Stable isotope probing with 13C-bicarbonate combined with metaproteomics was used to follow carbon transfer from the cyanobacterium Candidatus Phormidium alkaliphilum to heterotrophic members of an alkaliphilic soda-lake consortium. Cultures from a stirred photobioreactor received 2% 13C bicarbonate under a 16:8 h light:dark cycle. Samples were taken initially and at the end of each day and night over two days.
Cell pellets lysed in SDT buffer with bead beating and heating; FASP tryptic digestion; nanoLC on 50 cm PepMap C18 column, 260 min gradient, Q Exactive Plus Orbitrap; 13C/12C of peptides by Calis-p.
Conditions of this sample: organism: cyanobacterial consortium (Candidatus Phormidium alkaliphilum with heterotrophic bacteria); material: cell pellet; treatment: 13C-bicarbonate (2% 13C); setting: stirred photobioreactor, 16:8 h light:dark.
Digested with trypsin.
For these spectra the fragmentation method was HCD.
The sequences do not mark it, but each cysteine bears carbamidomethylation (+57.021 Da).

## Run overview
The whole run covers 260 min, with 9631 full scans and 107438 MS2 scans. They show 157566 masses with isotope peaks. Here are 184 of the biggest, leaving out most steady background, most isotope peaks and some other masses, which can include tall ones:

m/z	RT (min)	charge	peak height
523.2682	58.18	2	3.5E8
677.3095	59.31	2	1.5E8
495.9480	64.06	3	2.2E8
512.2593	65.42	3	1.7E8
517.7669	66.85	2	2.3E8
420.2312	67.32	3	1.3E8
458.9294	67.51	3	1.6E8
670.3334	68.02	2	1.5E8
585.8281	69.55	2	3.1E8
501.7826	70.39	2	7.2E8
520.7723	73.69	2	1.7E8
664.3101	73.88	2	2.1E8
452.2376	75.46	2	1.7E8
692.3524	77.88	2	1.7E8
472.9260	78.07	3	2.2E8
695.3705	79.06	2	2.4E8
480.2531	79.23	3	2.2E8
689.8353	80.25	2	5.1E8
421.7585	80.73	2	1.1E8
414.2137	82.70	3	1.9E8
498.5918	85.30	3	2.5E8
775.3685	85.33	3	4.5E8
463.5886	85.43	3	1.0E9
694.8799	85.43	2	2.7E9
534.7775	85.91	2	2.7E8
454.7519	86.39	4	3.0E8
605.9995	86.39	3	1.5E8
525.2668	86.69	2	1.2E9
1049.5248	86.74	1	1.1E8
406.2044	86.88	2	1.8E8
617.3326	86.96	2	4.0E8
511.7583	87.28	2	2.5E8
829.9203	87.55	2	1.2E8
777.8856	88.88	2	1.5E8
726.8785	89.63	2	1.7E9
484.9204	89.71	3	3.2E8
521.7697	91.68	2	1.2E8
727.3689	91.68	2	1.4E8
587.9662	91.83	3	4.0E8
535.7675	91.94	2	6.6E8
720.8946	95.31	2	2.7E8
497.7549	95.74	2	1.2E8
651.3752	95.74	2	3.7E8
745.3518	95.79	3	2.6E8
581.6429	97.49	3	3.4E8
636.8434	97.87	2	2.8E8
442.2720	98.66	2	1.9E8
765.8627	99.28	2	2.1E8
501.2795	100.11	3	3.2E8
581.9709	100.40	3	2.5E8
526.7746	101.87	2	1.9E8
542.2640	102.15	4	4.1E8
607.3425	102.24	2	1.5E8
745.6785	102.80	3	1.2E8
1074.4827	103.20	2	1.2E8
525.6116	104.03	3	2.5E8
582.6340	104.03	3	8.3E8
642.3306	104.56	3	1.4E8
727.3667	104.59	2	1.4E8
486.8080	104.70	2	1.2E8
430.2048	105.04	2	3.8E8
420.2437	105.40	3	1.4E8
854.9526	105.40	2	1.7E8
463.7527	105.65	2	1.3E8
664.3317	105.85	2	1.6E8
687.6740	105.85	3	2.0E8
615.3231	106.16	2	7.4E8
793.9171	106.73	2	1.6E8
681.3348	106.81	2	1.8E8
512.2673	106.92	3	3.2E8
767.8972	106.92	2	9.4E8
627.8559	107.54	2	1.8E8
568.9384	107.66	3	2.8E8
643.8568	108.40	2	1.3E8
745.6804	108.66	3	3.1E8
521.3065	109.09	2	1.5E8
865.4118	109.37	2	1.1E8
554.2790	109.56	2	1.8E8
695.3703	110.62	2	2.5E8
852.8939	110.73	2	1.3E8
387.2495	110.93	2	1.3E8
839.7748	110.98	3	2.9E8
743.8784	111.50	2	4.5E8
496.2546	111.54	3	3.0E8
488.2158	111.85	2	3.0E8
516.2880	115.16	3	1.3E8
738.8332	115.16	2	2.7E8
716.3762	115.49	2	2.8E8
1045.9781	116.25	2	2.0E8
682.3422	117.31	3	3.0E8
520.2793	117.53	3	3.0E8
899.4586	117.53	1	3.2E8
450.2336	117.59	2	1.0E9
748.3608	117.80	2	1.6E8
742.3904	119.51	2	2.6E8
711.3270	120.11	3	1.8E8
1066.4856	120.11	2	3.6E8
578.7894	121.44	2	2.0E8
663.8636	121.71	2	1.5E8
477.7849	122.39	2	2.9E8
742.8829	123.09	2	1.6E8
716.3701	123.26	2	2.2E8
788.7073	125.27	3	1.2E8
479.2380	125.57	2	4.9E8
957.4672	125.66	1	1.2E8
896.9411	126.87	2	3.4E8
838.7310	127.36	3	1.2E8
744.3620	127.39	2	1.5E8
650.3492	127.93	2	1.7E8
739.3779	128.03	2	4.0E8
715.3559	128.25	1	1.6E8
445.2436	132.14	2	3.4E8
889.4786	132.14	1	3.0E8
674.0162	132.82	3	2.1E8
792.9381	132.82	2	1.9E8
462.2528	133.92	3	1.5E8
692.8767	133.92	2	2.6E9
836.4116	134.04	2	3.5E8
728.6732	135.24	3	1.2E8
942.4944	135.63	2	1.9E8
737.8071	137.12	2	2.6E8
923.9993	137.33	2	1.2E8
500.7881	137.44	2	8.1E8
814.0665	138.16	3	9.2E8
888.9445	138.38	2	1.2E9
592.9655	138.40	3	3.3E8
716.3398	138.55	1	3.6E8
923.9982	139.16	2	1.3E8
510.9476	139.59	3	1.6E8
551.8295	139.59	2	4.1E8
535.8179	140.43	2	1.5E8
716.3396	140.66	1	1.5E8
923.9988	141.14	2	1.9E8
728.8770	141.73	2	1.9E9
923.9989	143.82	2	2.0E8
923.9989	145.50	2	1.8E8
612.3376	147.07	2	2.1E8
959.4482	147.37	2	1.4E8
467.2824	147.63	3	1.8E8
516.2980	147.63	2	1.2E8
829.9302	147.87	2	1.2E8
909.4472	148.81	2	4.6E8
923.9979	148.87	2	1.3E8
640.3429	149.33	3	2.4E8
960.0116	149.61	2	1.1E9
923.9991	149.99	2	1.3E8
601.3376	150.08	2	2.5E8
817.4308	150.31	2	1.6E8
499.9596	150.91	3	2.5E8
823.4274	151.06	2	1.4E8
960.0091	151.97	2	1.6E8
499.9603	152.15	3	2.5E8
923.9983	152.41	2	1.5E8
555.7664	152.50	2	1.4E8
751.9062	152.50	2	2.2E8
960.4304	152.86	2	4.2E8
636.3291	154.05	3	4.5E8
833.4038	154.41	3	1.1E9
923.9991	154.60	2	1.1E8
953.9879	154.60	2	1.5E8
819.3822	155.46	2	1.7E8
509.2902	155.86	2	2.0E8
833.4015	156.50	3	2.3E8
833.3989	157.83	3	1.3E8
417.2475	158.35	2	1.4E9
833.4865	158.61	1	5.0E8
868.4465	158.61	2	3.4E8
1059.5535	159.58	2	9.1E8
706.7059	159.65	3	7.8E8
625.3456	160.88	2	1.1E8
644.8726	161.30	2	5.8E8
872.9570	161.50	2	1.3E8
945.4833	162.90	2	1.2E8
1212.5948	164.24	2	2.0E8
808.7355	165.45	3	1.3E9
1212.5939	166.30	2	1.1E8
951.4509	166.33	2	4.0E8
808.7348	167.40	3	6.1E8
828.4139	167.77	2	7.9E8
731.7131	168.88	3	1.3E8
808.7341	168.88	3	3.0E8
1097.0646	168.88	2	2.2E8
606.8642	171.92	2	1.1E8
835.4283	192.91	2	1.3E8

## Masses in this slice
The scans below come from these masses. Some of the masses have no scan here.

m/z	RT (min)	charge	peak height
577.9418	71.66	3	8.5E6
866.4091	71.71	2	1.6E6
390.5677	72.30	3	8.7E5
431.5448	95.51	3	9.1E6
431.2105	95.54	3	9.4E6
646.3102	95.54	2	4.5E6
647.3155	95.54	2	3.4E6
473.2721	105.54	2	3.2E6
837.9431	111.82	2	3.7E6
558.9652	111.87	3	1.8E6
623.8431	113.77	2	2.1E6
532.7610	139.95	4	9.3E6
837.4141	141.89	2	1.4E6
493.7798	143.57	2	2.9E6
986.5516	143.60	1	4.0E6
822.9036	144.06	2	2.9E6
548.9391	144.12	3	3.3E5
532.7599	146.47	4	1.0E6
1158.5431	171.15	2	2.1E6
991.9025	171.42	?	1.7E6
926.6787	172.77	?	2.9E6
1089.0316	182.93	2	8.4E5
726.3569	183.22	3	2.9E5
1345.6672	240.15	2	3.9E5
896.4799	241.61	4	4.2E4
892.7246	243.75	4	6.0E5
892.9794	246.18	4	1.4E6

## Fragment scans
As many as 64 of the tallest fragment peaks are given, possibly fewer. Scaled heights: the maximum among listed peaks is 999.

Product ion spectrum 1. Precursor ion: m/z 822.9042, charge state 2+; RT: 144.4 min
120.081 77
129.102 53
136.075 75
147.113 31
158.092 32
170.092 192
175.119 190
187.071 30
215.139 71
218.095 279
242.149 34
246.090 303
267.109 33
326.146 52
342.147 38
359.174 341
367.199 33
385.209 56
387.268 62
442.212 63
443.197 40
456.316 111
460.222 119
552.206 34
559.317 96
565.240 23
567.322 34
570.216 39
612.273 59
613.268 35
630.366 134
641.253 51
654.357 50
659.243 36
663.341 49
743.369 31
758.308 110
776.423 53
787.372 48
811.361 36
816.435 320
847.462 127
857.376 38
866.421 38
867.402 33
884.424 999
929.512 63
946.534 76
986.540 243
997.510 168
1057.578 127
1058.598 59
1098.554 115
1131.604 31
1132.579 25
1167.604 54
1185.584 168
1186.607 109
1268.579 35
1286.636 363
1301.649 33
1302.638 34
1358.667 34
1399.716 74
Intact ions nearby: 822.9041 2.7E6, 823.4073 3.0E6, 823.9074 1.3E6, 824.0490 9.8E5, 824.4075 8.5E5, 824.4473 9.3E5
Assignments: [(175.12, "y(1)"), (387.27, "y(3)"), (559.32, "y(5)"), (630.37, "y(6)"), (816.44, "y(7)"), (929.51, "y(8)"), (986.54, "y(9)"), (1057.58, "y(10)"), (1186.61, "y(11)"), (1301.65, "y(12)"), (1358.67, "y(13)"), (787.37, "y(16)²⁺"), (158.09, "y(1)-NH3"), (326.15, "b(5)-H2O"), (570.22, "b(7)-H2O"), (641.25, "b(8)-H2O"), (811.36, "b(10)-H2O"), (242.15, "int AGI"), (385.21, "int GDLV")]
Top candidate: AGTGGDEAGIWAGDLVR
Probability correct: 99%

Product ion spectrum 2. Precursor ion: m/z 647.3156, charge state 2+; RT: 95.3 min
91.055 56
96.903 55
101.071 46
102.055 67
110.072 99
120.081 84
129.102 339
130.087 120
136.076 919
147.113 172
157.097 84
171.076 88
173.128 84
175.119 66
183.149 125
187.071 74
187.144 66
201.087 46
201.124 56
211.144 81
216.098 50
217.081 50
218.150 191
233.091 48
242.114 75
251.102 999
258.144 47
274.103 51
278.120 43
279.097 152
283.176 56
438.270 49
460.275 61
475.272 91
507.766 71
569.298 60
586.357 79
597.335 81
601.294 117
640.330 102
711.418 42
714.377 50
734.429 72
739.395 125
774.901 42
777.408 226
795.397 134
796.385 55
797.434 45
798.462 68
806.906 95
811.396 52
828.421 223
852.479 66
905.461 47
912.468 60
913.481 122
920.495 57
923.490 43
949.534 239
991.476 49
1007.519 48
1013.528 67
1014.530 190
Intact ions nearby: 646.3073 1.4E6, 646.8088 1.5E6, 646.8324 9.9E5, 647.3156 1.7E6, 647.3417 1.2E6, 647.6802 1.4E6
Assignments: [(147.11, "y(1)"), (218.15, "y(2)"), (460.28, "y(4)"), (597.34, "y(5)"), (1013.53, "y(9)"), (279.10, "b(2)"), (129.10, "y(1)-H2O"), (130.09, "y(1)-NH3"), (201.12, "y(2)-NH3"), (251.10, "a(2)"), (201.09, "int EA"), (217.08, "int TD"), (102.06, "immonium E"), (110.07, "immonium H"), (136.08, "immonium Y"), (1014.53, "y(9) 13C")]
Top candidate: DYTDSLHLEAK as its M+2 isotope
Probability correct: 99%

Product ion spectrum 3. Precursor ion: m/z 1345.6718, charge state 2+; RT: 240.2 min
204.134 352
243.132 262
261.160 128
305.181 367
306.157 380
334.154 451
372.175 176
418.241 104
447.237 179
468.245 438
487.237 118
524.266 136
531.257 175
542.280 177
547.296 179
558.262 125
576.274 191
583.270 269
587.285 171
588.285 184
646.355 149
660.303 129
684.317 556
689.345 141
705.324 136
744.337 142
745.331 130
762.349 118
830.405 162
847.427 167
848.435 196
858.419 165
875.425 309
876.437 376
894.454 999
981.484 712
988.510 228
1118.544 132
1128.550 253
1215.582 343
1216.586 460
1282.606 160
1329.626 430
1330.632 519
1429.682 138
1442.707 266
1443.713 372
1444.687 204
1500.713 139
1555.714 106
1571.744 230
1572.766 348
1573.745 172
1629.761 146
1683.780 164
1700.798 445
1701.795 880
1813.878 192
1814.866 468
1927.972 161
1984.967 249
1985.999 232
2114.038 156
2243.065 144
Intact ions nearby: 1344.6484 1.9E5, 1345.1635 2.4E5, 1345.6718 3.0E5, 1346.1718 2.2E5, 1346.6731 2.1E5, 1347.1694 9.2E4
Assignments: [(204.13, "y(2)"), (305.18, "y(3)"), (468.25, "y(4)"), (583.27, "y(5)"), (684.32, "y(6)"), (894.45, "y(8)"), (981.48, "y(9)"), (1128.55, "y(10)"), (1215.58, "y(11)"), (1329.63, "y(12)"), (1442.71, "y(13)"), (1571.74, "y(14)"), (1700.80, "y(15)"), (1813.88, "y(16)"), (334.15, "b(2)"), (447.24, "b(3)"), (576.27, "b(4)"), (705.32, "b(5)"), (762.35, "b(6)"), (875.43, "b(7)"), (988.51, "b(8)"), (876.44, "y(8)-H2O"), (1683.78, "y(15)-NH3"), (744.34, "b(6)-H2O"), (306.16, "a(2)"), (847.43, "a(7)"), (243.13, "int LE"), (261.16, "int FL"), (372.18, "int LEE"), (848.44, "a(7) 13C"), (1216.59, "y(11) 13C"), (1330.63, "y(12) 13C"), (1443.71, "y(13) 13C"), (1701.80, "y(15) 13C"), (1814.87, "y(16) 13C")]
Top candidate: WFLEEGLIEELNSFSPITDYTGK as its M+2 isotope
Probability correct: 85%

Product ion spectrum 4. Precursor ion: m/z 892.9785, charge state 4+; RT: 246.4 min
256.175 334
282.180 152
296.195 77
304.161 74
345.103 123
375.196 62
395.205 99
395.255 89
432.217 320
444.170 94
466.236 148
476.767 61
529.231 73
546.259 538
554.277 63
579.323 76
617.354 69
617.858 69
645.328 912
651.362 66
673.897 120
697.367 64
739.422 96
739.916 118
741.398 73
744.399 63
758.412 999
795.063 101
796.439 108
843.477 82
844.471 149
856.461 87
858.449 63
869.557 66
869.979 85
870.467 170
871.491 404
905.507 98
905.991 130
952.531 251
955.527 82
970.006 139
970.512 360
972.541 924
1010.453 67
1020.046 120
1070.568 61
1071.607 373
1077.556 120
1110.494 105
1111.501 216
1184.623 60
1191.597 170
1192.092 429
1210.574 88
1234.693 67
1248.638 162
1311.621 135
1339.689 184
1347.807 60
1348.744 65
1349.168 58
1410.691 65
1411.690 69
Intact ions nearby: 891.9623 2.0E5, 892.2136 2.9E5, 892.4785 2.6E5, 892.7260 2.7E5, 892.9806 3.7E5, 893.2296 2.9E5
Assignments: [(304.16, "y(2)"), (375.20, "y(3)"), (432.22, "y(4)"), (546.26, "y(5)"), (645.33, "y(6)"), (758.41, "y(7)"), (871.49, "y(8)"), (972.54, "y(9)"), (1071.61, "y(10)"), (256.18, "b(2)"), (952.53, "b(8)"), (476.77, "b(8)²⁺"), (617.35, "b(11)²⁺"), (673.90, "b(12)²⁺"), (739.42, "b(13)²⁺"), (796.44, "b(15)²⁺"), (869.98, "b(16)²⁺"), (970.01, "b(18)²⁺"), (1191.60, "b(22)²⁺"), (529.23, "y(5)-NH3"), (1339.69, "b(25)-NH3²⁺"), (282.18, "int PIA"), (345.10, "int DND"), (444.17, "int VDND"), (697.37, "int PGKEWV"), (617.86, "b(11)²⁺ 13C"), (970.51, "b(18)²⁺ 13C"), (1192.09, "b(22)²⁺ 13C")]
Top candidate: VRPGKEWVPIALMGGFAEVDNDLVTILVNGAER as its M+3 isotope
Probability correct: 80%
Competing matches: VRPGKEWVPIALMGGFAEVDN[+0.9840]DLVTILVNGAER as its M+2 isotope (20%)
Either deamidation, or the instrument picked a heavier isotope.

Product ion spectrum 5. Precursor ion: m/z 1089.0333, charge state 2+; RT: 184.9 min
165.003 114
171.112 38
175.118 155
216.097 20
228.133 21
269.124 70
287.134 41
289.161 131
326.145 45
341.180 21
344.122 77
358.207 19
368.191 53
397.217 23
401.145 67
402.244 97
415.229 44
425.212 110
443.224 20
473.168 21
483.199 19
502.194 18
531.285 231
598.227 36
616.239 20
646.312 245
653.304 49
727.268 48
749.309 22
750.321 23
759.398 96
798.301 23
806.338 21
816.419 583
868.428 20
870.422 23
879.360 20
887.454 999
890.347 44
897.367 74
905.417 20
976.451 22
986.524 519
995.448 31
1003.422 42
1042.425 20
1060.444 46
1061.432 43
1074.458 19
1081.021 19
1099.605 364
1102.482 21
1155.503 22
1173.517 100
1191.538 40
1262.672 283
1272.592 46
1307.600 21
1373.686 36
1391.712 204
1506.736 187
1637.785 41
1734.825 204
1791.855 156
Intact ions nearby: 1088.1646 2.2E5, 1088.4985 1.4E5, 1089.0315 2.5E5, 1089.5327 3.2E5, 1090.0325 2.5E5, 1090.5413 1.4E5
Assignments: [(175.12, "y(1)"), (289.16, "y(2)"), (402.24, "y(3)"), (531.29, "y(4)"), (646.31, "y(5)"), (759.40, "y(6)"), (816.42, "y(7)"), (887.45, "y(8)"), (986.52, "y(9)"), (1099.61, "y(10)"), (1262.67, "y(11)"), (1391.71, "y(12)"), (1506.74, "y(13)"), (1637.79, "y(14)"), (1734.83, "y(15)"), (1791.86, "y(16)"), (171.11, "b(2)"), (228.13, "b(3)"), (443.22, "b(6)"), (1191.54, "b(12)"), (870.42, "y(8)-NH3"), (368.19, "b(5)-H2O"), (425.21, "b(6)-H2O"), (653.30, "b(8)-H2O"), (897.37, "b(10)-H2O"), (1060.44, "b(11)-H2O"), (1173.52, "b(12)-H2O"), (1272.59, "b(13)-H2O"), (415.23, "a(6)"), (216.10, "int GGT"), (287.13, "int AGGT"), (401.15, "int GPMD"), (473.17, "int PMDE")]
Top candidate: VAGGTGPMDEYLVAGIDEINR
Probability correct: 99%

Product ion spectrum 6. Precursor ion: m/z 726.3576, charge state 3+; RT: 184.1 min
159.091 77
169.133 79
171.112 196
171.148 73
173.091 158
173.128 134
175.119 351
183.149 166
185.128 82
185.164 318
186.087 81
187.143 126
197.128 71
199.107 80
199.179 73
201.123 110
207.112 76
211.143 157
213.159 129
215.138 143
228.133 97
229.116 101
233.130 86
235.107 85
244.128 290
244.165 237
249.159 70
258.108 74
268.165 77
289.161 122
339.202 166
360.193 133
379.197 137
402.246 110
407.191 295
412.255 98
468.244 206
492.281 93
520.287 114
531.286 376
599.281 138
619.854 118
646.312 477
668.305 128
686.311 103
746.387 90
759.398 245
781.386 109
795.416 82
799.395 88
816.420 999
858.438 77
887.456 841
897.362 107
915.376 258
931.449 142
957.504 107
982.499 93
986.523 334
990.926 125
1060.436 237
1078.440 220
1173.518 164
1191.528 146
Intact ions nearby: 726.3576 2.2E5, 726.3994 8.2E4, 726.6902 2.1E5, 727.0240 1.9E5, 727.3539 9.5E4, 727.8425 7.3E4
The same neutral mass as scan 5, in a different charge state. Shared peaks include that scan's y(2), y(3), y(4), y(5), y(6), y(7), y(8) and y(9).
Assignments: [(175.12, "y(1)"), (289.16, "y(2)"), (402.25, "y(3)"), (531.29, "y(4)"), (646.31, "y(5)"), (759.40, "y(6)"), (816.42, "y(7)"), (887.46, "y(8)"), (986.52, "y(9)"), (171.11, "b(2)"), (228.13, "b(3)"), (915.38, "b(10)"), (1078.44, "b(11)"), (1191.53, "b(12)"), (799.40, "y(7)-NH3"), (1060.44, "b(11)-H2O"), (1173.52, "b(12)-H2O"), (185.16, "int LV-CO"), (186.09, "int AGG"), (201.12, "int ID-CO"), (213.16, "int LV"), (229.12, "int ID")]
Top candidate: VAGGTGPMDEYLVAGIDEINR
Probability correct: 99%

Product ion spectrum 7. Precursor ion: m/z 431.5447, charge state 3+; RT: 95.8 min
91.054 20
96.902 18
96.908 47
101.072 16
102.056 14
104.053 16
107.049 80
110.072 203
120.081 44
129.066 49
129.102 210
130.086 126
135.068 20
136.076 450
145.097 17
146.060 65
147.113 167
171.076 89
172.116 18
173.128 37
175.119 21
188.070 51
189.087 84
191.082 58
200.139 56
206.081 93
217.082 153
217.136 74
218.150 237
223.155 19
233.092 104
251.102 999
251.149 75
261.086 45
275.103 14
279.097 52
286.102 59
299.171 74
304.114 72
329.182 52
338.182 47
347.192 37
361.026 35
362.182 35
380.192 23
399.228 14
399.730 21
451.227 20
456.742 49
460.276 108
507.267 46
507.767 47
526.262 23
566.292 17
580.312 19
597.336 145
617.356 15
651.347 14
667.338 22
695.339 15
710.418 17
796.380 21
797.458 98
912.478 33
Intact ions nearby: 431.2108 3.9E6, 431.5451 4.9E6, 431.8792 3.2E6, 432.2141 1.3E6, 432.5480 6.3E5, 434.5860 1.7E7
Assignments: [(147.11, "y(1)"), (218.15, "y(2)"), (347.19, "y(3)"), (460.28, "y(4)"), (597.34, "y(5)"), (299.17, "y(5)²⁺"), (710.42, "y(6)"), (797.46, "y(7)"), (399.23, "y(7)²⁺"), (912.48, "y(8)"), (456.74, "y(8)²⁺"), (507.27, "y(9)²⁺"), (279.10, "b(2)"), (129.10, "y(1)-H2O"), (130.09, "y(1)-NH3"), (200.14, "y(2)-H2O"), (329.18, "y(3)-H2O"), (580.31, "y(5)-NH3"), (261.09, "b(2)-H2O"), (251.10, "a(2)"), (189.09, "int TD-CO"), (217.08, "int TD"), (223.16, "int LH-CO"), (251.15, "int LH"), (286.10, "int TDS-H2O"), (304.11, "int TDS"), (338.18, "int SLH"), (362.18, "int HLE-H2O"), (380.19, "int HLE"), (451.23, "int HLEA"), (102.06, "immonium E"), (110.07, "immonium H"), (136.08, "immonium Y"), (399.73, "y(7)²⁺ 13C"), (507.77, "y(9)²⁺ 13C")]
Top candidate: DYTDSLHLEAK as its M+1 isotope
Probability correct: 99%

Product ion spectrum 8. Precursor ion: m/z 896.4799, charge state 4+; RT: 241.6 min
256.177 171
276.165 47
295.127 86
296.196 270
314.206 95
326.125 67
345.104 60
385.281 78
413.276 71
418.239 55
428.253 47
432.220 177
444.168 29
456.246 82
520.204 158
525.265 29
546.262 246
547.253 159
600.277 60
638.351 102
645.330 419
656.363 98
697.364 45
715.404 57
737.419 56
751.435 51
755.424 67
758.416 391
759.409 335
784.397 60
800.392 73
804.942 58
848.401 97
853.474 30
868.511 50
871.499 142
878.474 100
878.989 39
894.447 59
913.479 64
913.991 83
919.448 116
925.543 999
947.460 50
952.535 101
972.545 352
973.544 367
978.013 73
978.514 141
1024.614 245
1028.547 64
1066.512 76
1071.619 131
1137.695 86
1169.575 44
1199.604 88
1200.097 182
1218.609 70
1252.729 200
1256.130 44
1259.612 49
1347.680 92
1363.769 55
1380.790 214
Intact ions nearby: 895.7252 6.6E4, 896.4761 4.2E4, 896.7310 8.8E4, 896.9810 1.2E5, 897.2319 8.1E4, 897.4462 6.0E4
Assignments: [(432.22, "y(4)"), (546.26, "y(5)"), (645.33, "y(6)"), (758.42, "y(7)"), (871.50, "y(8)"), (972.55, "y(9)"), (1071.62, "y(10)"), (256.18, "b(2)"), (853.47, "b(7)"), (952.54, "b(8)"), (978.01, "b(18)²⁺"), (1199.60, "b(22)²⁺"), (1256.13, "b(23)²⁺"), (1347.68, "b(25)-NH3²⁺"), (296.20, "int LVT-H2O"), (314.21, "int LVT"), (345.10, "int DND"), (697.36, "int PGKEWV"), (973.54, "y(9) 13C"), (978.51, "b(18)²⁺ 13C"), (1200.10, "b(22)²⁺ 13C")]
Top candidate: VRPGKEWVPIALM[+15.9949]GGFAEVDNDLVTILVNGAER as its M+1 isotope
Probability correct: 85%

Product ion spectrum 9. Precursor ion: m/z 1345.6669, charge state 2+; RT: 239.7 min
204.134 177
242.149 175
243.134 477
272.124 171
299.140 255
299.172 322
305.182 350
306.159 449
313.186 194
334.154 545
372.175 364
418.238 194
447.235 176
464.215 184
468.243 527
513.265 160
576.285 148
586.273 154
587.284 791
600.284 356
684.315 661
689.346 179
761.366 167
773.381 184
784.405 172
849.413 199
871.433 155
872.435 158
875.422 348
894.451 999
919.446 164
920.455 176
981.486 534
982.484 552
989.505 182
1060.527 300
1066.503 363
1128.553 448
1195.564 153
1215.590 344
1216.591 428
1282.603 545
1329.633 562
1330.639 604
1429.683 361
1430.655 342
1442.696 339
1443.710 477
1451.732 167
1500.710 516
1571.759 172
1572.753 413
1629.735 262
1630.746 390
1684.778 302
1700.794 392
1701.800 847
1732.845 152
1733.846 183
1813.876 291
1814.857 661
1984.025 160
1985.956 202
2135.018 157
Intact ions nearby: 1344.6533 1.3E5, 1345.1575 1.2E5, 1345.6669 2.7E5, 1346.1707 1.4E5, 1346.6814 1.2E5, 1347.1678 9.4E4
Assignments: [(204.13, "y(2)"), (305.18, "y(3)"), (468.24, "y(4)"), (684.32, "y(6)"), (894.45, "y(8)"), (981.49, "y(9)"), (1128.55, "y(10)"), (1215.59, "y(11)"), (1329.63, "y(12)"), (1442.70, "y(13)"), (1571.76, "y(14)"), (1700.79, "y(15)"), (1813.88, "y(16)"), (334.15, "b(2)"), (447.24, "b(3)"), (576.29, "b(4)"), (875.42, "b(7)"), (306.16, "a(2)"), (372.18, "int LEE"), (982.48, "y(9) 13C"), (1216.59, "y(11) 13C"), (1330.64, "y(12) 13C"), (1443.71, "y(13) 13C"), (1572.75, "y(14) 13C"), (1701.80, "y(15) 13C")]
Top candidate: WFLEEGLIEELNSFSPITDYTGK as its M+2 isotope
Probability correct: 99%

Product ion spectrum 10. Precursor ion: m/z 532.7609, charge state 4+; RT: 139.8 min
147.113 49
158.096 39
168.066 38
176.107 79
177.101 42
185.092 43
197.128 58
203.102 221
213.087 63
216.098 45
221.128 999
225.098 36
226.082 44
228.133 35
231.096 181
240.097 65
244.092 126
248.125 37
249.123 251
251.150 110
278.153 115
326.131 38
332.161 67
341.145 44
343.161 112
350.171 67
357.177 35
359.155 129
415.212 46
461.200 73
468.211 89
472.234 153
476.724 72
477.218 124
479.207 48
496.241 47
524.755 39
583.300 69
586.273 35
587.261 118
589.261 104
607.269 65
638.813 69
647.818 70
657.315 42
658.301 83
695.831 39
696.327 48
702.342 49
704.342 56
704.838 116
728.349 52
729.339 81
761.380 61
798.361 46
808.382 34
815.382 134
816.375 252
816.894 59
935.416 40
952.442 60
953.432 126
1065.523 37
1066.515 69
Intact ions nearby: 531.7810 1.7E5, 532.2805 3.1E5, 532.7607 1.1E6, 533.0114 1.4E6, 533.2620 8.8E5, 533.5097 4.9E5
Assignments: [(147.11, "y(1)"), (278.15, "y(2)"), (415.21, "y(3)"), (472.23, "y(4)"), (586.27, "y(5)"), (657.32, "y(6)"), (728.35, "y(7)"), (953.43, "y(9)"), (477.22, "y(9)²⁺"), (1066.52, "y(10)"), (583.30, "y(11)²⁺"), (647.82, "y(12)²⁺"), (704.84, "y(13)²⁺"), (761.38, "y(14)²⁺"), (249.12, "b(2)"), (350.17, "b(3)"), (479.21, "b(4)"), (607.27, "b(5)"), (638.81, "y(12)-H2O²⁺"), (695.83, "y(13)-H2O²⁺"), (696.33, "y(13)-NH3²⁺"), (816.89, "y(15)-NH3²⁺"), (332.16, "b(3)-H2O"), (461.20, "b(4)-H2O"), (589.26, "b(5)-H2O"), (702.34, "b(6)-H2O"), (816.38, "b(7)-H2O"), (221.13, "a(2)"), (203.10, "int TE-CO"), (213.09, "int TE-H2O"), (216.10, "int NE-CO"), (226.08, "int QN[-17.0265]"), (228.13, "int LN"), (231.10, "int TE"), (240.10, "int N[-17.0265]AA"), (244.09, "int NE"), (326.13, "int GHM"), (341.15, "int TEQ-H2O"), (343.16, "int NEV"), (357.18, "int LNE"), (359.16, "int TEQ")]
Top candidate: TFTEQLNEVLQN[-17.0265]AANGHMK
Probability correct: 50%
Competing matches: TFTEQLNEVLQ[-17.0265]NAANGHMK (25%)
These differ only in where the modification sits.

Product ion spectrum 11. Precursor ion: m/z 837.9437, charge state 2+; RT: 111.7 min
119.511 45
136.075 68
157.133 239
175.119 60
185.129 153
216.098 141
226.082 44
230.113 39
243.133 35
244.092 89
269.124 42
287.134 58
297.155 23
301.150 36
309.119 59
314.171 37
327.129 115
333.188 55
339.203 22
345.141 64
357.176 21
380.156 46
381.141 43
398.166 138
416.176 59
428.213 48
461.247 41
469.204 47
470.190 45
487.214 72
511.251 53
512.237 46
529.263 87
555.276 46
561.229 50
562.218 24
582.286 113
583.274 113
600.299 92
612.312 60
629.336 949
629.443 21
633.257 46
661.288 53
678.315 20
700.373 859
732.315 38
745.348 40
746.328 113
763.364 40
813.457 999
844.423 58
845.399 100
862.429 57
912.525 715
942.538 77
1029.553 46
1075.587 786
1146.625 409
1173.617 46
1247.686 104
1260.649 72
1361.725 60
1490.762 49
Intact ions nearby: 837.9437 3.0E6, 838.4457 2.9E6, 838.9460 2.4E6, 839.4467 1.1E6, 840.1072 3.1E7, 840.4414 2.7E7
Assignments: [(175.12, "y(1)"), (333.19, "y(3)"), (461.25, "y(4)"), (629.34, "y(6)"), (700.37, "y(7)"), (813.46, "y(8)"), (912.53, "y(9)"), (1075.59, "y(10)"), (1146.63, "y(11)"), (1361.73, "y(13)"), (1490.76, "y(14)"), (185.13, "b(2)"), (314.17, "b(3)"), (428.21, "b(4)"), (529.26, "b(5)"), (600.30, "b(6)"), (763.36, "b(7)"), (862.43, "b(8)"), (612.31, "y(6)-NH3"), (511.25, "b(5)-H2O"), (512.24, "b(5)-NH3"), (582.29, "b(6)-H2O"), (583.27, "b(6)-NH3"), (745.35, "b(7)-H2O"), (746.33, "b(7)-NH3"), (844.42, "b(8)-H2O"), (845.40, "b(8)-NH3"), (157.13, "a(2)"), (216.10, "int NT"), (226.08, "int EN-H2O"), (230.11, "int QT"), (243.13, "int IE"), (244.09, "int EN"), (269.12, "int NTA-H2O"), (287.13, "int NTA"), (297.16, "int PAQ"), (301.15, "int AQT"), (327.13, "int ENT-H2O"), (345.14, "int ENT"), (357.18, "int IEN"), (416.18, "int ENTA"), (136.08, "immonium Y")]
Top candidate: AIENTAYVIAPAQTGR
Probability correct: 99%

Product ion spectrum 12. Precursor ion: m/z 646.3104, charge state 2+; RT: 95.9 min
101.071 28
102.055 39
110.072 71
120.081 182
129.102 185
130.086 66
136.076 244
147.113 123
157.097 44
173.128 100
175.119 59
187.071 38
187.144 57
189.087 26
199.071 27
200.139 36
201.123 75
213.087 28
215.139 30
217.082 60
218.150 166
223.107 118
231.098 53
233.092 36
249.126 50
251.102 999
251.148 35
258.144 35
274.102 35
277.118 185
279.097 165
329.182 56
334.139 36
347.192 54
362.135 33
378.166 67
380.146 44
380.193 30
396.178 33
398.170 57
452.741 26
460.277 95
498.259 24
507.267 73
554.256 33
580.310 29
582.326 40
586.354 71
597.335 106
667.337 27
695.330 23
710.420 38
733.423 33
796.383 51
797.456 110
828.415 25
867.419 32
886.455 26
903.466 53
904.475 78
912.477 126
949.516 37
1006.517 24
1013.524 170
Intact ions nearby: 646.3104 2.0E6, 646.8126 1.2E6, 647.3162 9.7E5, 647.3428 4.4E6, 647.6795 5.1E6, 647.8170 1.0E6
Assignments: [(147.11, "y(1)"), (218.15, "y(2)"), (347.19, "y(3)"), (460.28, "y(4)"), (597.34, "y(5)"), (710.42, "y(6)"), (797.46, "y(7)"), (912.48, "y(8)"), (1013.52, "y(9)"), (507.27, "y(9)²⁺"), (279.10, "b(2)"), (380.15, "b(3)"), (129.10, "y(1)-H2O"), (130.09, "y(1)-NH3"), (200.14, "y(2)-H2O"), (201.12, "y(2)-NH3"), (329.18, "y(3)-H2O"), (580.31, "y(5)-NH3"), (498.26, "y(9)-H2O²⁺"), (362.14, "b(3)-H2O"), (251.10, "a(2)"), (189.09, "int TD-CO"), (199.07, "int TD-H2O"), (217.08, "int TD"), (251.15, "int LH"), (380.19, "int HLE"), (102.06, "immonium E"), (110.07, "immonium H"), (136.08, "immonium Y")]
Top candidate: DYTDSLHLEAK
Probability correct: 99%

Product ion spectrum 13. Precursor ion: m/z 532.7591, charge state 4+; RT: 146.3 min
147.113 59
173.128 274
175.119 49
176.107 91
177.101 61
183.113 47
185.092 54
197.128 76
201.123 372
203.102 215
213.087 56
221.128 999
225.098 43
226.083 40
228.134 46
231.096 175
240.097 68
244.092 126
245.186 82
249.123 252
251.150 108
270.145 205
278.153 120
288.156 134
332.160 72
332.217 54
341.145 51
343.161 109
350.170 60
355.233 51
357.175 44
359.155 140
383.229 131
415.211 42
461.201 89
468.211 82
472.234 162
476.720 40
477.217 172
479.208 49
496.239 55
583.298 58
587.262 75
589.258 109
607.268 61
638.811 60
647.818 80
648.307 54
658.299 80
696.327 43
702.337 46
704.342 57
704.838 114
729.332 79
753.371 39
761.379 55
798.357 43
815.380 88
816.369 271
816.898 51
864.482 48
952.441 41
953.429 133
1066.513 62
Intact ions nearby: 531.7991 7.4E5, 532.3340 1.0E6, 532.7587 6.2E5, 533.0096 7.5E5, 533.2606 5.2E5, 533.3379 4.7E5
Assignments: [(147.11, "y(1)"), (278.15, "y(2)"), (415.21, "y(3)"), (472.23, "y(4)"), (953.43, "y(9)"), (477.22, "y(9)²⁺"), (1066.51, "y(10)"), (583.30, "y(11)²⁺"), (647.82, "y(12)²⁺"), (704.84, "y(13)²⁺"), (761.38, "y(14)²⁺"), (249.12, "b(2)"), (350.17, "b(3)"), (479.21, "b(4)"), (607.27, "b(5)"), (638.81, "y(12)-H2O²⁺"), (696.33, "y(13)-NH3²⁺"), (816.90, "y(15)-NH3²⁺"), (332.16, "b(3)-H2O"), (461.20, "b(4)-H2O"), (589.26, "b(5)-H2O"), (702.34, "b(6)-H2O"), (221.13, "a(2)"), (203.10, "int TE-CO"), (213.09, "int TE-H2O"), (226.08, "int QN[-17.0265]"), (228.13, "int LN"), (231.10, "int TE"), (240.10, "int N[-17.0265]AA"), (244.09, "int NE"), (341.15, "int TEQ-H2O"), (343.16, "int NEV"), (357.18, "int LNE"), (359.16, "int TEQ")]
Top candidate: TFTEQLNEVLQN[-17.0265]AANGHMK
Probability correct: 30%
Competing matches: TFTEQLNEVLQNAAN[-17.0265]GHMK (30%); TFTEQLNEVLQ[-17.0265]NAANGHMK (15%)
These differ only in where the modification sits.

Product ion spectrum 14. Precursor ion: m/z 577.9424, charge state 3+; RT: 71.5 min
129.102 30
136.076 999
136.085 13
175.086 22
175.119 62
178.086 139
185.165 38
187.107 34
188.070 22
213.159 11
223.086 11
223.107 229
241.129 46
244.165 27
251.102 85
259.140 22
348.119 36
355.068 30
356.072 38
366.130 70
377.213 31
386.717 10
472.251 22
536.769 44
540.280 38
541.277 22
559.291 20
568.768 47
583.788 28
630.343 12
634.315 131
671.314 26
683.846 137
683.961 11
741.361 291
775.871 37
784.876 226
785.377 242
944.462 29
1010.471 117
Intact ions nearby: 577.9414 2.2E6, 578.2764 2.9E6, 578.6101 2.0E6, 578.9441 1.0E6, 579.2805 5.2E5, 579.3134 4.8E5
Assignments: [(175.12, "y(1)"), (377.21, "y(3)"), (540.28, "y(4)"), (671.31, "y(5)"), (683.85, "y(12)²⁺"), (741.36, "y(13)²⁺"), (784.88, "y(14)²⁺"), (251.10, "b(2)"), (366.13, "b(3)"), (259.14, "y(2)-NH3"), (775.87, "y(14)-H2O²⁺"), (348.12, "b(3)-H2O"), (223.11, "a(2)"), (136.08, "immonium Y"), (785.38, "y(14)²⁺ 13C")]
Top candidate: YSDITRPGGNMYTTR
Probability correct: 99%

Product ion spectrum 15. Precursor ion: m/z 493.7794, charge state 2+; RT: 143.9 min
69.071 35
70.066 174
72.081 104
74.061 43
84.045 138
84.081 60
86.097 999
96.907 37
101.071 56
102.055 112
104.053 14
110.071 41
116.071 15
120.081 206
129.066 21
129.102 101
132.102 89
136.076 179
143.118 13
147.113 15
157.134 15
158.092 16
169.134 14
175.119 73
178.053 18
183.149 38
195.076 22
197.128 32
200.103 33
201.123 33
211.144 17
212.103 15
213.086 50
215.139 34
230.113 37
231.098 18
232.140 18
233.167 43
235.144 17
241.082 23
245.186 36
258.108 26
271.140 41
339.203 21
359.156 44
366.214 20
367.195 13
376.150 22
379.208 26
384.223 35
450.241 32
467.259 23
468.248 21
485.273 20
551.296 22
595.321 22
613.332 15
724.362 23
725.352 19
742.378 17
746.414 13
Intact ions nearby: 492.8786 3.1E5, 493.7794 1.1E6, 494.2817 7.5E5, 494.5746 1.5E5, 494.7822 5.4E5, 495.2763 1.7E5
Assignments: [(132.10, "y(1)"), (245.19, "y(2)"), (200.10, "b(2)"), (271.14, "b(3)"), (384.22, "b(4)"), (485.27, "b(5)"), (613.33, "b(6)"), (742.38, "b(7)"), (366.21, "b(4)-H2O"), (367.20, "b(4)-NH3"), (467.26, "b(5)-H2O"), (468.25, "b(5)-NH3"), (595.32, "b(6)-H2O"), (724.36, "b(7)-H2O"), (725.35, "b(7)-NH3"), (101.07, "a(1)"), (197.13, "int IT-H2O"), (212.10, "int TQ-H2O"), (215.14, "int IT"), (230.11, "int TQ"), (258.11, "int QE"), (359.16, "int TQE"), (74.06, "immonium T"), (84.05, "immonium E-H2O"), (86.10, "immonium L/I"), (102.06, "immonium E")]
Top candidate: QAAITQEIL
Probability correct: 90%
Competing matches: QAAITQELL (5%)
These differ only by I and L, which have the same mass.

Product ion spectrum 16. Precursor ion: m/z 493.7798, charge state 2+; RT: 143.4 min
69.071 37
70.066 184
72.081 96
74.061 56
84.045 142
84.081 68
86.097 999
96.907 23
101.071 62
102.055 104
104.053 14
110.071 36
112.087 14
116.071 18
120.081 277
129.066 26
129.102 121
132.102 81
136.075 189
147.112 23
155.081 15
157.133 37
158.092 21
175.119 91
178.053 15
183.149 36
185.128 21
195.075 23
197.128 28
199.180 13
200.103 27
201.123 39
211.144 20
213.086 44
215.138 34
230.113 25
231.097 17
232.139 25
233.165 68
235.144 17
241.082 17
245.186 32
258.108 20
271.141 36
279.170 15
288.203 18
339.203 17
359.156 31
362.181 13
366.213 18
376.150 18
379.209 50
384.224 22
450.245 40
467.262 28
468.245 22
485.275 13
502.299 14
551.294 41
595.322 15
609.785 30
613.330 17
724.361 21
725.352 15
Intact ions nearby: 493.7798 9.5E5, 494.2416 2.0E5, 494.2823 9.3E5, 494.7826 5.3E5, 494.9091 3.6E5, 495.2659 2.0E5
Same precursor as scan 15. The peaks in common include that scan's b(2), b(3), b(4), b(5), b(6), y(1) and y(2).
Assignments: [(132.10, "y(1)"), (245.19, "y(2)"), (200.10, "b(2)"), (271.14, "b(3)"), (384.22, "b(4)"), (485.28, "b(5)"), (613.33, "b(6)"), (366.21, "b(4)-H2O"), (467.26, "b(5)-H2O"), (468.25, "b(5)-NH3"), (595.32, "b(6)-H2O"), (724.36, "b(7)-H2O"), (725.35, "b(7)-NH3"), (101.07, "a(1)"), (359.16, "int TQE"), (74.06, "immonium T"), (84.05, "immonium E-H2O"), (86.10, "immonium L/I"), (102.06, "immonium E")]
Top candidate: QAAITQEIL
Probability correct: 85%
Competing matches: QAAITQELL (5%)
These differ only by I and L, which have the same mass.

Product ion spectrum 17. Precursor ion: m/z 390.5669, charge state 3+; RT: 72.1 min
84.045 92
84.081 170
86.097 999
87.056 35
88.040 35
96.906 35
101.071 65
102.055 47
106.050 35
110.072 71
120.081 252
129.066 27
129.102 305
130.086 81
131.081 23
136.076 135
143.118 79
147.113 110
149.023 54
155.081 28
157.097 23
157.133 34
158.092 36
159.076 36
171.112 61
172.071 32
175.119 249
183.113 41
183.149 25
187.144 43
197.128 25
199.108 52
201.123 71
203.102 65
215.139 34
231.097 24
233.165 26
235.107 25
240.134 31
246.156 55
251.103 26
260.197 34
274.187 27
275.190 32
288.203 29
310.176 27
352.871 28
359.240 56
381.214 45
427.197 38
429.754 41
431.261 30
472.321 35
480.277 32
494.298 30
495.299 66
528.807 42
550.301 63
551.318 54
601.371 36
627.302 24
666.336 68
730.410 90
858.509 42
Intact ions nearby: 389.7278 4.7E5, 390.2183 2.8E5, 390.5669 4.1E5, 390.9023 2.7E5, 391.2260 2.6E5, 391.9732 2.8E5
Assignments: [(175.12, "y(1)"), (246.16, "y(2)"), (359.24, "y(3)"), (472.32, "y(4)"), (601.37, "y(5)"), (730.41, "y(6)"), (858.51, "y(7)"), (429.75, "y(7)²⁺"), (480.28, "y(8)²⁺"), (528.81, "y(9)²⁺"), (352.87, "y(9)³⁺"), (158.09, "y(1)-NH3"), (551.32, "b(5)-H2O"), (183.15, "a(2)"), (84.05, "immonium E-H2O"), (84.08, "immonium K-NH3"), (86.10, "immonium L/I"), (102.06, "immonium E")]
Top candidate: LPTKEELIAR
Probability correct: 99%

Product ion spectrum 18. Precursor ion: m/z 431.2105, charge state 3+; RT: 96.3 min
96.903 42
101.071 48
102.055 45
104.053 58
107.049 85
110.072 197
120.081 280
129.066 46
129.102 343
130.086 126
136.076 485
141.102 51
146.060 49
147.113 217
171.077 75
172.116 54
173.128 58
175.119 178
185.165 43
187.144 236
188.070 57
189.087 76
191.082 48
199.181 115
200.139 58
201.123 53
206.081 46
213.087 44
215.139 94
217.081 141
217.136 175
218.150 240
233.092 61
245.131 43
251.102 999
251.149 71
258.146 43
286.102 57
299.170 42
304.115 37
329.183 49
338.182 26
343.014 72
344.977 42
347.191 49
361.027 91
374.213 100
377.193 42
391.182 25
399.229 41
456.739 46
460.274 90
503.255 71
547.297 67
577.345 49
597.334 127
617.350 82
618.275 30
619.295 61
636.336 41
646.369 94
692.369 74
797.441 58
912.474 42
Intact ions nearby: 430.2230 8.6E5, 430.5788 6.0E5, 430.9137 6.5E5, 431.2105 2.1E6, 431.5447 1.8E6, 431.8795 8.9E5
The same neutral mass as scan 12, in a different charge state and at about the same time. Recurring here: that scan's y(1), y(2), y(3), y(4), y(5), y(7) and y(8).
Assignments: [(147.11, "y(1)"), (218.15, "y(2)"), (347.19, "y(3)"), (460.27, "y(4)"), (597.33, "y(5)"), (299.17, "y(5)²⁺"), (797.44, "y(7)"), (399.23, "y(7)²⁺"), (912.47, "y(8)"), (456.74, "y(8)²⁺"), (129.10, "y(1)-H2O"), (130.09, "y(1)-NH3"), (200.14, "y(2)-H2O"), (201.12, "y(2)-NH3"), (329.18, "y(3)-H2O"), (251.10, "a(2)"), (189.09, "int TD-CO"), (217.08, "int TD"), (251.15, "int LH"), (286.10, "int TDS-H2O"), (304.12, "int TDS"), (338.18, "int SLH"), (102.06, "immonium E"), (110.07, "immonium H"), (136.08, "immonium Y")]
Top candidate: DYTDSLHLEAK
Probability correct: 99%

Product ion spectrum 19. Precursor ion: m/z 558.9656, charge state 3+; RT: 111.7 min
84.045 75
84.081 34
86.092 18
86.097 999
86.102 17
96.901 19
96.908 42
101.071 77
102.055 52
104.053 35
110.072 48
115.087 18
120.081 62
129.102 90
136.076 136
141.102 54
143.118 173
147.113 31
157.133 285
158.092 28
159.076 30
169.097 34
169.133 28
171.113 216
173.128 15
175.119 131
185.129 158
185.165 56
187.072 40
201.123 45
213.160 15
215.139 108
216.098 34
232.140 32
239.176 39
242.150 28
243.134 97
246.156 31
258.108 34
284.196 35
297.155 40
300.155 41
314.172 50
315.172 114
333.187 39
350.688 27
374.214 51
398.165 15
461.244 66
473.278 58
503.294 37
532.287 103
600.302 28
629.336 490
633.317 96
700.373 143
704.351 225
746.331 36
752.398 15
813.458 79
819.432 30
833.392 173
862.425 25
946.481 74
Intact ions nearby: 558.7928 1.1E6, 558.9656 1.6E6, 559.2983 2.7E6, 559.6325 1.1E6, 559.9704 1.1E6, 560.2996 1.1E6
The same neutral mass as scan 11, in a different charge state and at about the same time. Shared peaks include scan 11's b(6), b(8), y(1), y(3), y(4), y(6), y(7) and y(8).
Assignments: [(175.12, "y(1)"), (232.14, "y(2)"), (333.19, "y(3)"), (461.24, "y(4)"), (532.29, "y(5)"), (629.34, "y(6)"), (315.17, "y(6)²⁺"), (700.37, "y(7)"), (350.69, "y(7)²⁺"), (813.46, "y(8)"), (185.13, "b(2)"), (314.17, "b(3)"), (600.30, "b(6)"), (862.43, "b(8)"), (158.09, "y(1)-NH3"), (746.33, "b(7)-NH3"), (157.13, "a(2)"), (141.10, "int AP-CO"), (159.08, "int TG"), (169.10, "int AP"), (185.17, "int VI-CO"), (213.16, "int VI"), (215.14, "int IE-CO"), (216.10, "int NT"), (243.13, "int IE"), (297.16, "int PAQ"), (84.05, "immonium E-H2O"), (86.10, "immonium L/I"), (101.07, "immonium Q"), (102.06, "immonium E"), (136.08, "immonium Y")]
Top candidate: AIENTAYVIAPAQTGR
Probability correct: 99%
Looks chimeric with: VALEACVQAR, 2+, precursor 558.80. Ions: b(2) 171.11, y(2) 246.16, b(3) 284.20, y(3) 374.21, y(5) 633.32, y(6) 704.35, y(7) 833.39, y(8) 946.48

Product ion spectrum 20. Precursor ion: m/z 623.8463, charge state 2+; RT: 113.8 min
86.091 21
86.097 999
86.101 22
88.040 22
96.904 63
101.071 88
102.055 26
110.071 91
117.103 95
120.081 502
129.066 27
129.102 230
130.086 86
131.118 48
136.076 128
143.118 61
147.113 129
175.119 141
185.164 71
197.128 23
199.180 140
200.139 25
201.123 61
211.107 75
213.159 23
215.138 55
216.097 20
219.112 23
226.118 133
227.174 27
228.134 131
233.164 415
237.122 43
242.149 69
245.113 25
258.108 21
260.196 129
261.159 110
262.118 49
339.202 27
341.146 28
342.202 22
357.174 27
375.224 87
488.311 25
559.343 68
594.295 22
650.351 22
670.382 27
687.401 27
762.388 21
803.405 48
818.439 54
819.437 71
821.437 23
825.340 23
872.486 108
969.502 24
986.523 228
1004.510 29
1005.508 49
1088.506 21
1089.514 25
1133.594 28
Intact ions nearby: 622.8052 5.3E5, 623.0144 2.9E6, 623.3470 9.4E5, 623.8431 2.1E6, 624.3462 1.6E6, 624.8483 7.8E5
Assignments: [(147.11, "y(1)"), (260.20, "y(2)"), (375.22, "y(3)"), (488.31, "y(4)"), (559.34, "y(5)"), (687.40, "y(6)"), (872.49, "y(8)"), (986.52, "y(9)"), (1133.59, "y(10)"), (261.16, "b(2)"), (129.10, "y(1)-H2O"), (130.09, "y(1)-NH3"), (670.38, "y(6)-NH3"), (969.50, "y(9)-NH3"), (233.16, "a(2)"), (262.12, "int FN"), (342.20, "int LDL"), (86.10, "immonium L/I"), (88.04, "immonium D"), (101.07, "immonium Q"), (120.08, "immonium F")]
Top candidate: IFNGQQALDLK
Probability correct: 99%

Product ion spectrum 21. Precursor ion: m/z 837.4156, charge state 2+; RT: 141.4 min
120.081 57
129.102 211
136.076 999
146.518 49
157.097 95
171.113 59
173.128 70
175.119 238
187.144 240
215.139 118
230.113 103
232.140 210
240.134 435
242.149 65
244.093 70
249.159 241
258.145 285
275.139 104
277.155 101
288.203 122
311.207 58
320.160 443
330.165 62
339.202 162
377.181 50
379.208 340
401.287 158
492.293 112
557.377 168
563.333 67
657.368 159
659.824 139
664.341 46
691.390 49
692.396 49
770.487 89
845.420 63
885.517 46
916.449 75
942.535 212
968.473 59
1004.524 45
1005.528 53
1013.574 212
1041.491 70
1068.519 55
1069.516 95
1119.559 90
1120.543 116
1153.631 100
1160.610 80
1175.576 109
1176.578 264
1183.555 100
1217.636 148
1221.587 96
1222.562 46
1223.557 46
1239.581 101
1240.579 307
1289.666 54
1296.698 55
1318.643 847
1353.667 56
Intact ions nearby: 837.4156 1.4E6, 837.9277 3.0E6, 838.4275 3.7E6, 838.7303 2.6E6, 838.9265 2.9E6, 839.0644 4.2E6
Assignments: [(175.12, "y(1)"), (845.42, "y(7)"), (916.45, "y(8)"), (1120.54, "y(10)"), (157.10, "b(2)"), (1318.64, "b(14)-H2O"), (129.10, "a(2)"), (320.16, "int FAT"), (377.18, "int GFAT"), (120.08, "immonium F"), (136.08, "immonium Y")]
Top candidate: GVNVPSGFATTAYAYR
Probability correct: 90%
Looks chimeric with: TLDQGM[+15.9949]AGDNVGVLLR, 2+, precursor 837.93. Ions: b(2) 215.14, y(2) 288.20, b(3) 330.17, y(3) 401.29, y(5) 557.38, y(7) 770.49, y(8) 885.52, y(9) 942.54, y(10) 1013.57, y(11) 1160.61, y(12) 1217.64

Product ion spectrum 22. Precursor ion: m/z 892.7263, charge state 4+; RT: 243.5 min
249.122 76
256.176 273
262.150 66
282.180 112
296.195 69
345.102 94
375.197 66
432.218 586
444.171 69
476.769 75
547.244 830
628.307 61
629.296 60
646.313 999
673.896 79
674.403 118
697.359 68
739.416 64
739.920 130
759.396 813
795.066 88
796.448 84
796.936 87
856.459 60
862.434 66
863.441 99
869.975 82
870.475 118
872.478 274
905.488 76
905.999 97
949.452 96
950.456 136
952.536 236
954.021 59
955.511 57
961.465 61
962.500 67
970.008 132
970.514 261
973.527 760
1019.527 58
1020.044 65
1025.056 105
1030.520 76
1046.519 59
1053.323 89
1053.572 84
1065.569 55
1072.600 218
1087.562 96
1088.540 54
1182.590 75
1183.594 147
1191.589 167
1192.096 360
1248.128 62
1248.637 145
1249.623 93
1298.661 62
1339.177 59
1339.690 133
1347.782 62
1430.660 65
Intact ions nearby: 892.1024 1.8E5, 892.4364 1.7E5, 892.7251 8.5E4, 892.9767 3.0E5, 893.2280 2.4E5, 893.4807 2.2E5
Assignments: [(375.20, "y(3)"), (432.22, "y(4)"), (547.24, "y(5)"), (646.31, "y(6)"), (759.40, "y(7)"), (872.48, "y(8)"), (973.53, "y(9)"), (1072.60, "y(10)"), (256.18, "b(2)"), (952.54, "b(8)"), (476.77, "b(8)²⁺"), (673.90, "b(12)²⁺"), (739.42, "b(13)²⁺"), (796.45, "b(15)²⁺"), (869.98, "b(16)²⁺"), (905.49, "b(17)²⁺"), (970.01, "b(18)²⁺"), (1191.59, "b(22)²⁺"), (1248.13, "b(23)²⁺"), (628.31, "y(6)-H2O"), (955.51, "y(9)-H2O"), (1182.59, "b(22)-H2O²⁺"), (1339.18, "b(25)-H2O²⁺"), (1339.69, "b(25)-NH3²⁺"), (282.18, "int PIA"), (345.10, "int DND"), (444.17, "int VDND"), (697.36, "int PGKEWV"), (674.40, "b(12)²⁺ 13C"), (739.92, "b(13)²⁺ 13C"), (870.48, "b(16)²⁺ 13C"), (970.51, "b(18)²⁺ 13C"), (1192.10, "b(22)²⁺ 13C"), (1248.64, "b(23)²⁺ 13C")]
Top candidate: VRPGKEWVPIALMGGFAEVDNDLVTILVN[+0.9840]GAER as its M+1 isotope
Probability correct: 90%

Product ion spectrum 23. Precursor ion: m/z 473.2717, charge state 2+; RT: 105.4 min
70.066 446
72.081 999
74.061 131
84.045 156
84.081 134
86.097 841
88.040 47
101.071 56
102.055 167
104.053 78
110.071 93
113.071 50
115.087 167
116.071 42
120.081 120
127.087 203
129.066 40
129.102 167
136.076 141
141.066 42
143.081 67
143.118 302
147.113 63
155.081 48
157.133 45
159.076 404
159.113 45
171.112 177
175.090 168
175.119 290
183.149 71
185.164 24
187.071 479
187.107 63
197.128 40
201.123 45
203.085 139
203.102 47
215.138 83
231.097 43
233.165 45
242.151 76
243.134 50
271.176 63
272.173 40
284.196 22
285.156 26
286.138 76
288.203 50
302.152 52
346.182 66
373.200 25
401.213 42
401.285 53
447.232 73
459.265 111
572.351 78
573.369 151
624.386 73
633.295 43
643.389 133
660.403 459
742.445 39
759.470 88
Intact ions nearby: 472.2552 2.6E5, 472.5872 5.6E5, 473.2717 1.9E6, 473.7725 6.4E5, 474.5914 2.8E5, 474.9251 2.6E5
Assignments: [(175.12, "y(1)"), (288.20, "y(2)"), (401.29, "y(3)"), (573.37, "y(5)"), (660.40, "y(6)"), (759.47, "y(7)"), (187.07, "b(2)"), (286.14, "b(3)"), (271.18, "y(2)-NH3"), (742.45, "y(7)-NH3"), (88.04, "a(1)"), (159.08, "a(2)"), (143.12, "int AV-CO"), (159.11, "int VS-CO"), (171.11, "int AV"), (187.11, "int VS"), (72.08, "immonium V"), (74.06, "immonium T"), (86.10, "immonium L/I")]
Top candidate: DAVSTALLR
Probability correct: 99%

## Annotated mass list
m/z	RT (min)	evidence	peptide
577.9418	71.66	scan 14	YSDITRPGGNMYTTR
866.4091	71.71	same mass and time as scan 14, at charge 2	YSDITRPGGNMYTTR
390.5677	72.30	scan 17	LPTKEELIAR
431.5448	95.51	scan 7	DYTDSLHLEAK as its M+1 isotope
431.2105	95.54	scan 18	DYTDSLHLEAK
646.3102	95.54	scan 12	DYTDSLHLEAK
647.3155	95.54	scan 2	DYTDSLHLEAK as its M+2 isotope
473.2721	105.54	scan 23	DAVSTALLR
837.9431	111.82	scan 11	AIENTAYVIAPAQTGR
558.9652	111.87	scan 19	AIENTAYVIAPAQTGR
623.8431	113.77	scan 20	IFNGQQALDLK
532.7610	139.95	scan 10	TFTEQLNEVLQN[-17.0265]AANGHMK (only a guess)
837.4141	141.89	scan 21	GVNVPSGFATTAYAYR
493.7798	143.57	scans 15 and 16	QAAITQEIL
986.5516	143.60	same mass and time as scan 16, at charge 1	QAAITQEIL
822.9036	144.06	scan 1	AGTGGDEAGIWAGDLVR
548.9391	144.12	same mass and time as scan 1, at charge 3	AGTGGDEAGIWAGDLVR
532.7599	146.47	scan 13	TFTEQLNEVLQN[-17.0265]AANGHMK (only a guess)
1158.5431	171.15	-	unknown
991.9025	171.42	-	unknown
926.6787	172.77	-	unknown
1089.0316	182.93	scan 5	VAGGTGPMDEYLVAGIDEINR
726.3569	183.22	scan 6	VAGGTGPMDEYLVAGIDEINR
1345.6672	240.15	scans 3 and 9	WFLEEGLIEELNSFSPITDYTGK as its M+2 isotope
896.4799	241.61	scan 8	VRPGKEWVPIALM[+15.9949]GGFAEVDNDLVTILVNGAER as its M+1 isotope
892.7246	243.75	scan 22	VRPGKEWVPIALMGGFAEVDNDLVTILVN[+0.9840]GAER as its M+1 isotope
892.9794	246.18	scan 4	VRPGKEWVPIALMGGFAEVDNDLVTILVNGAER as its M+3 isotope (uncertain)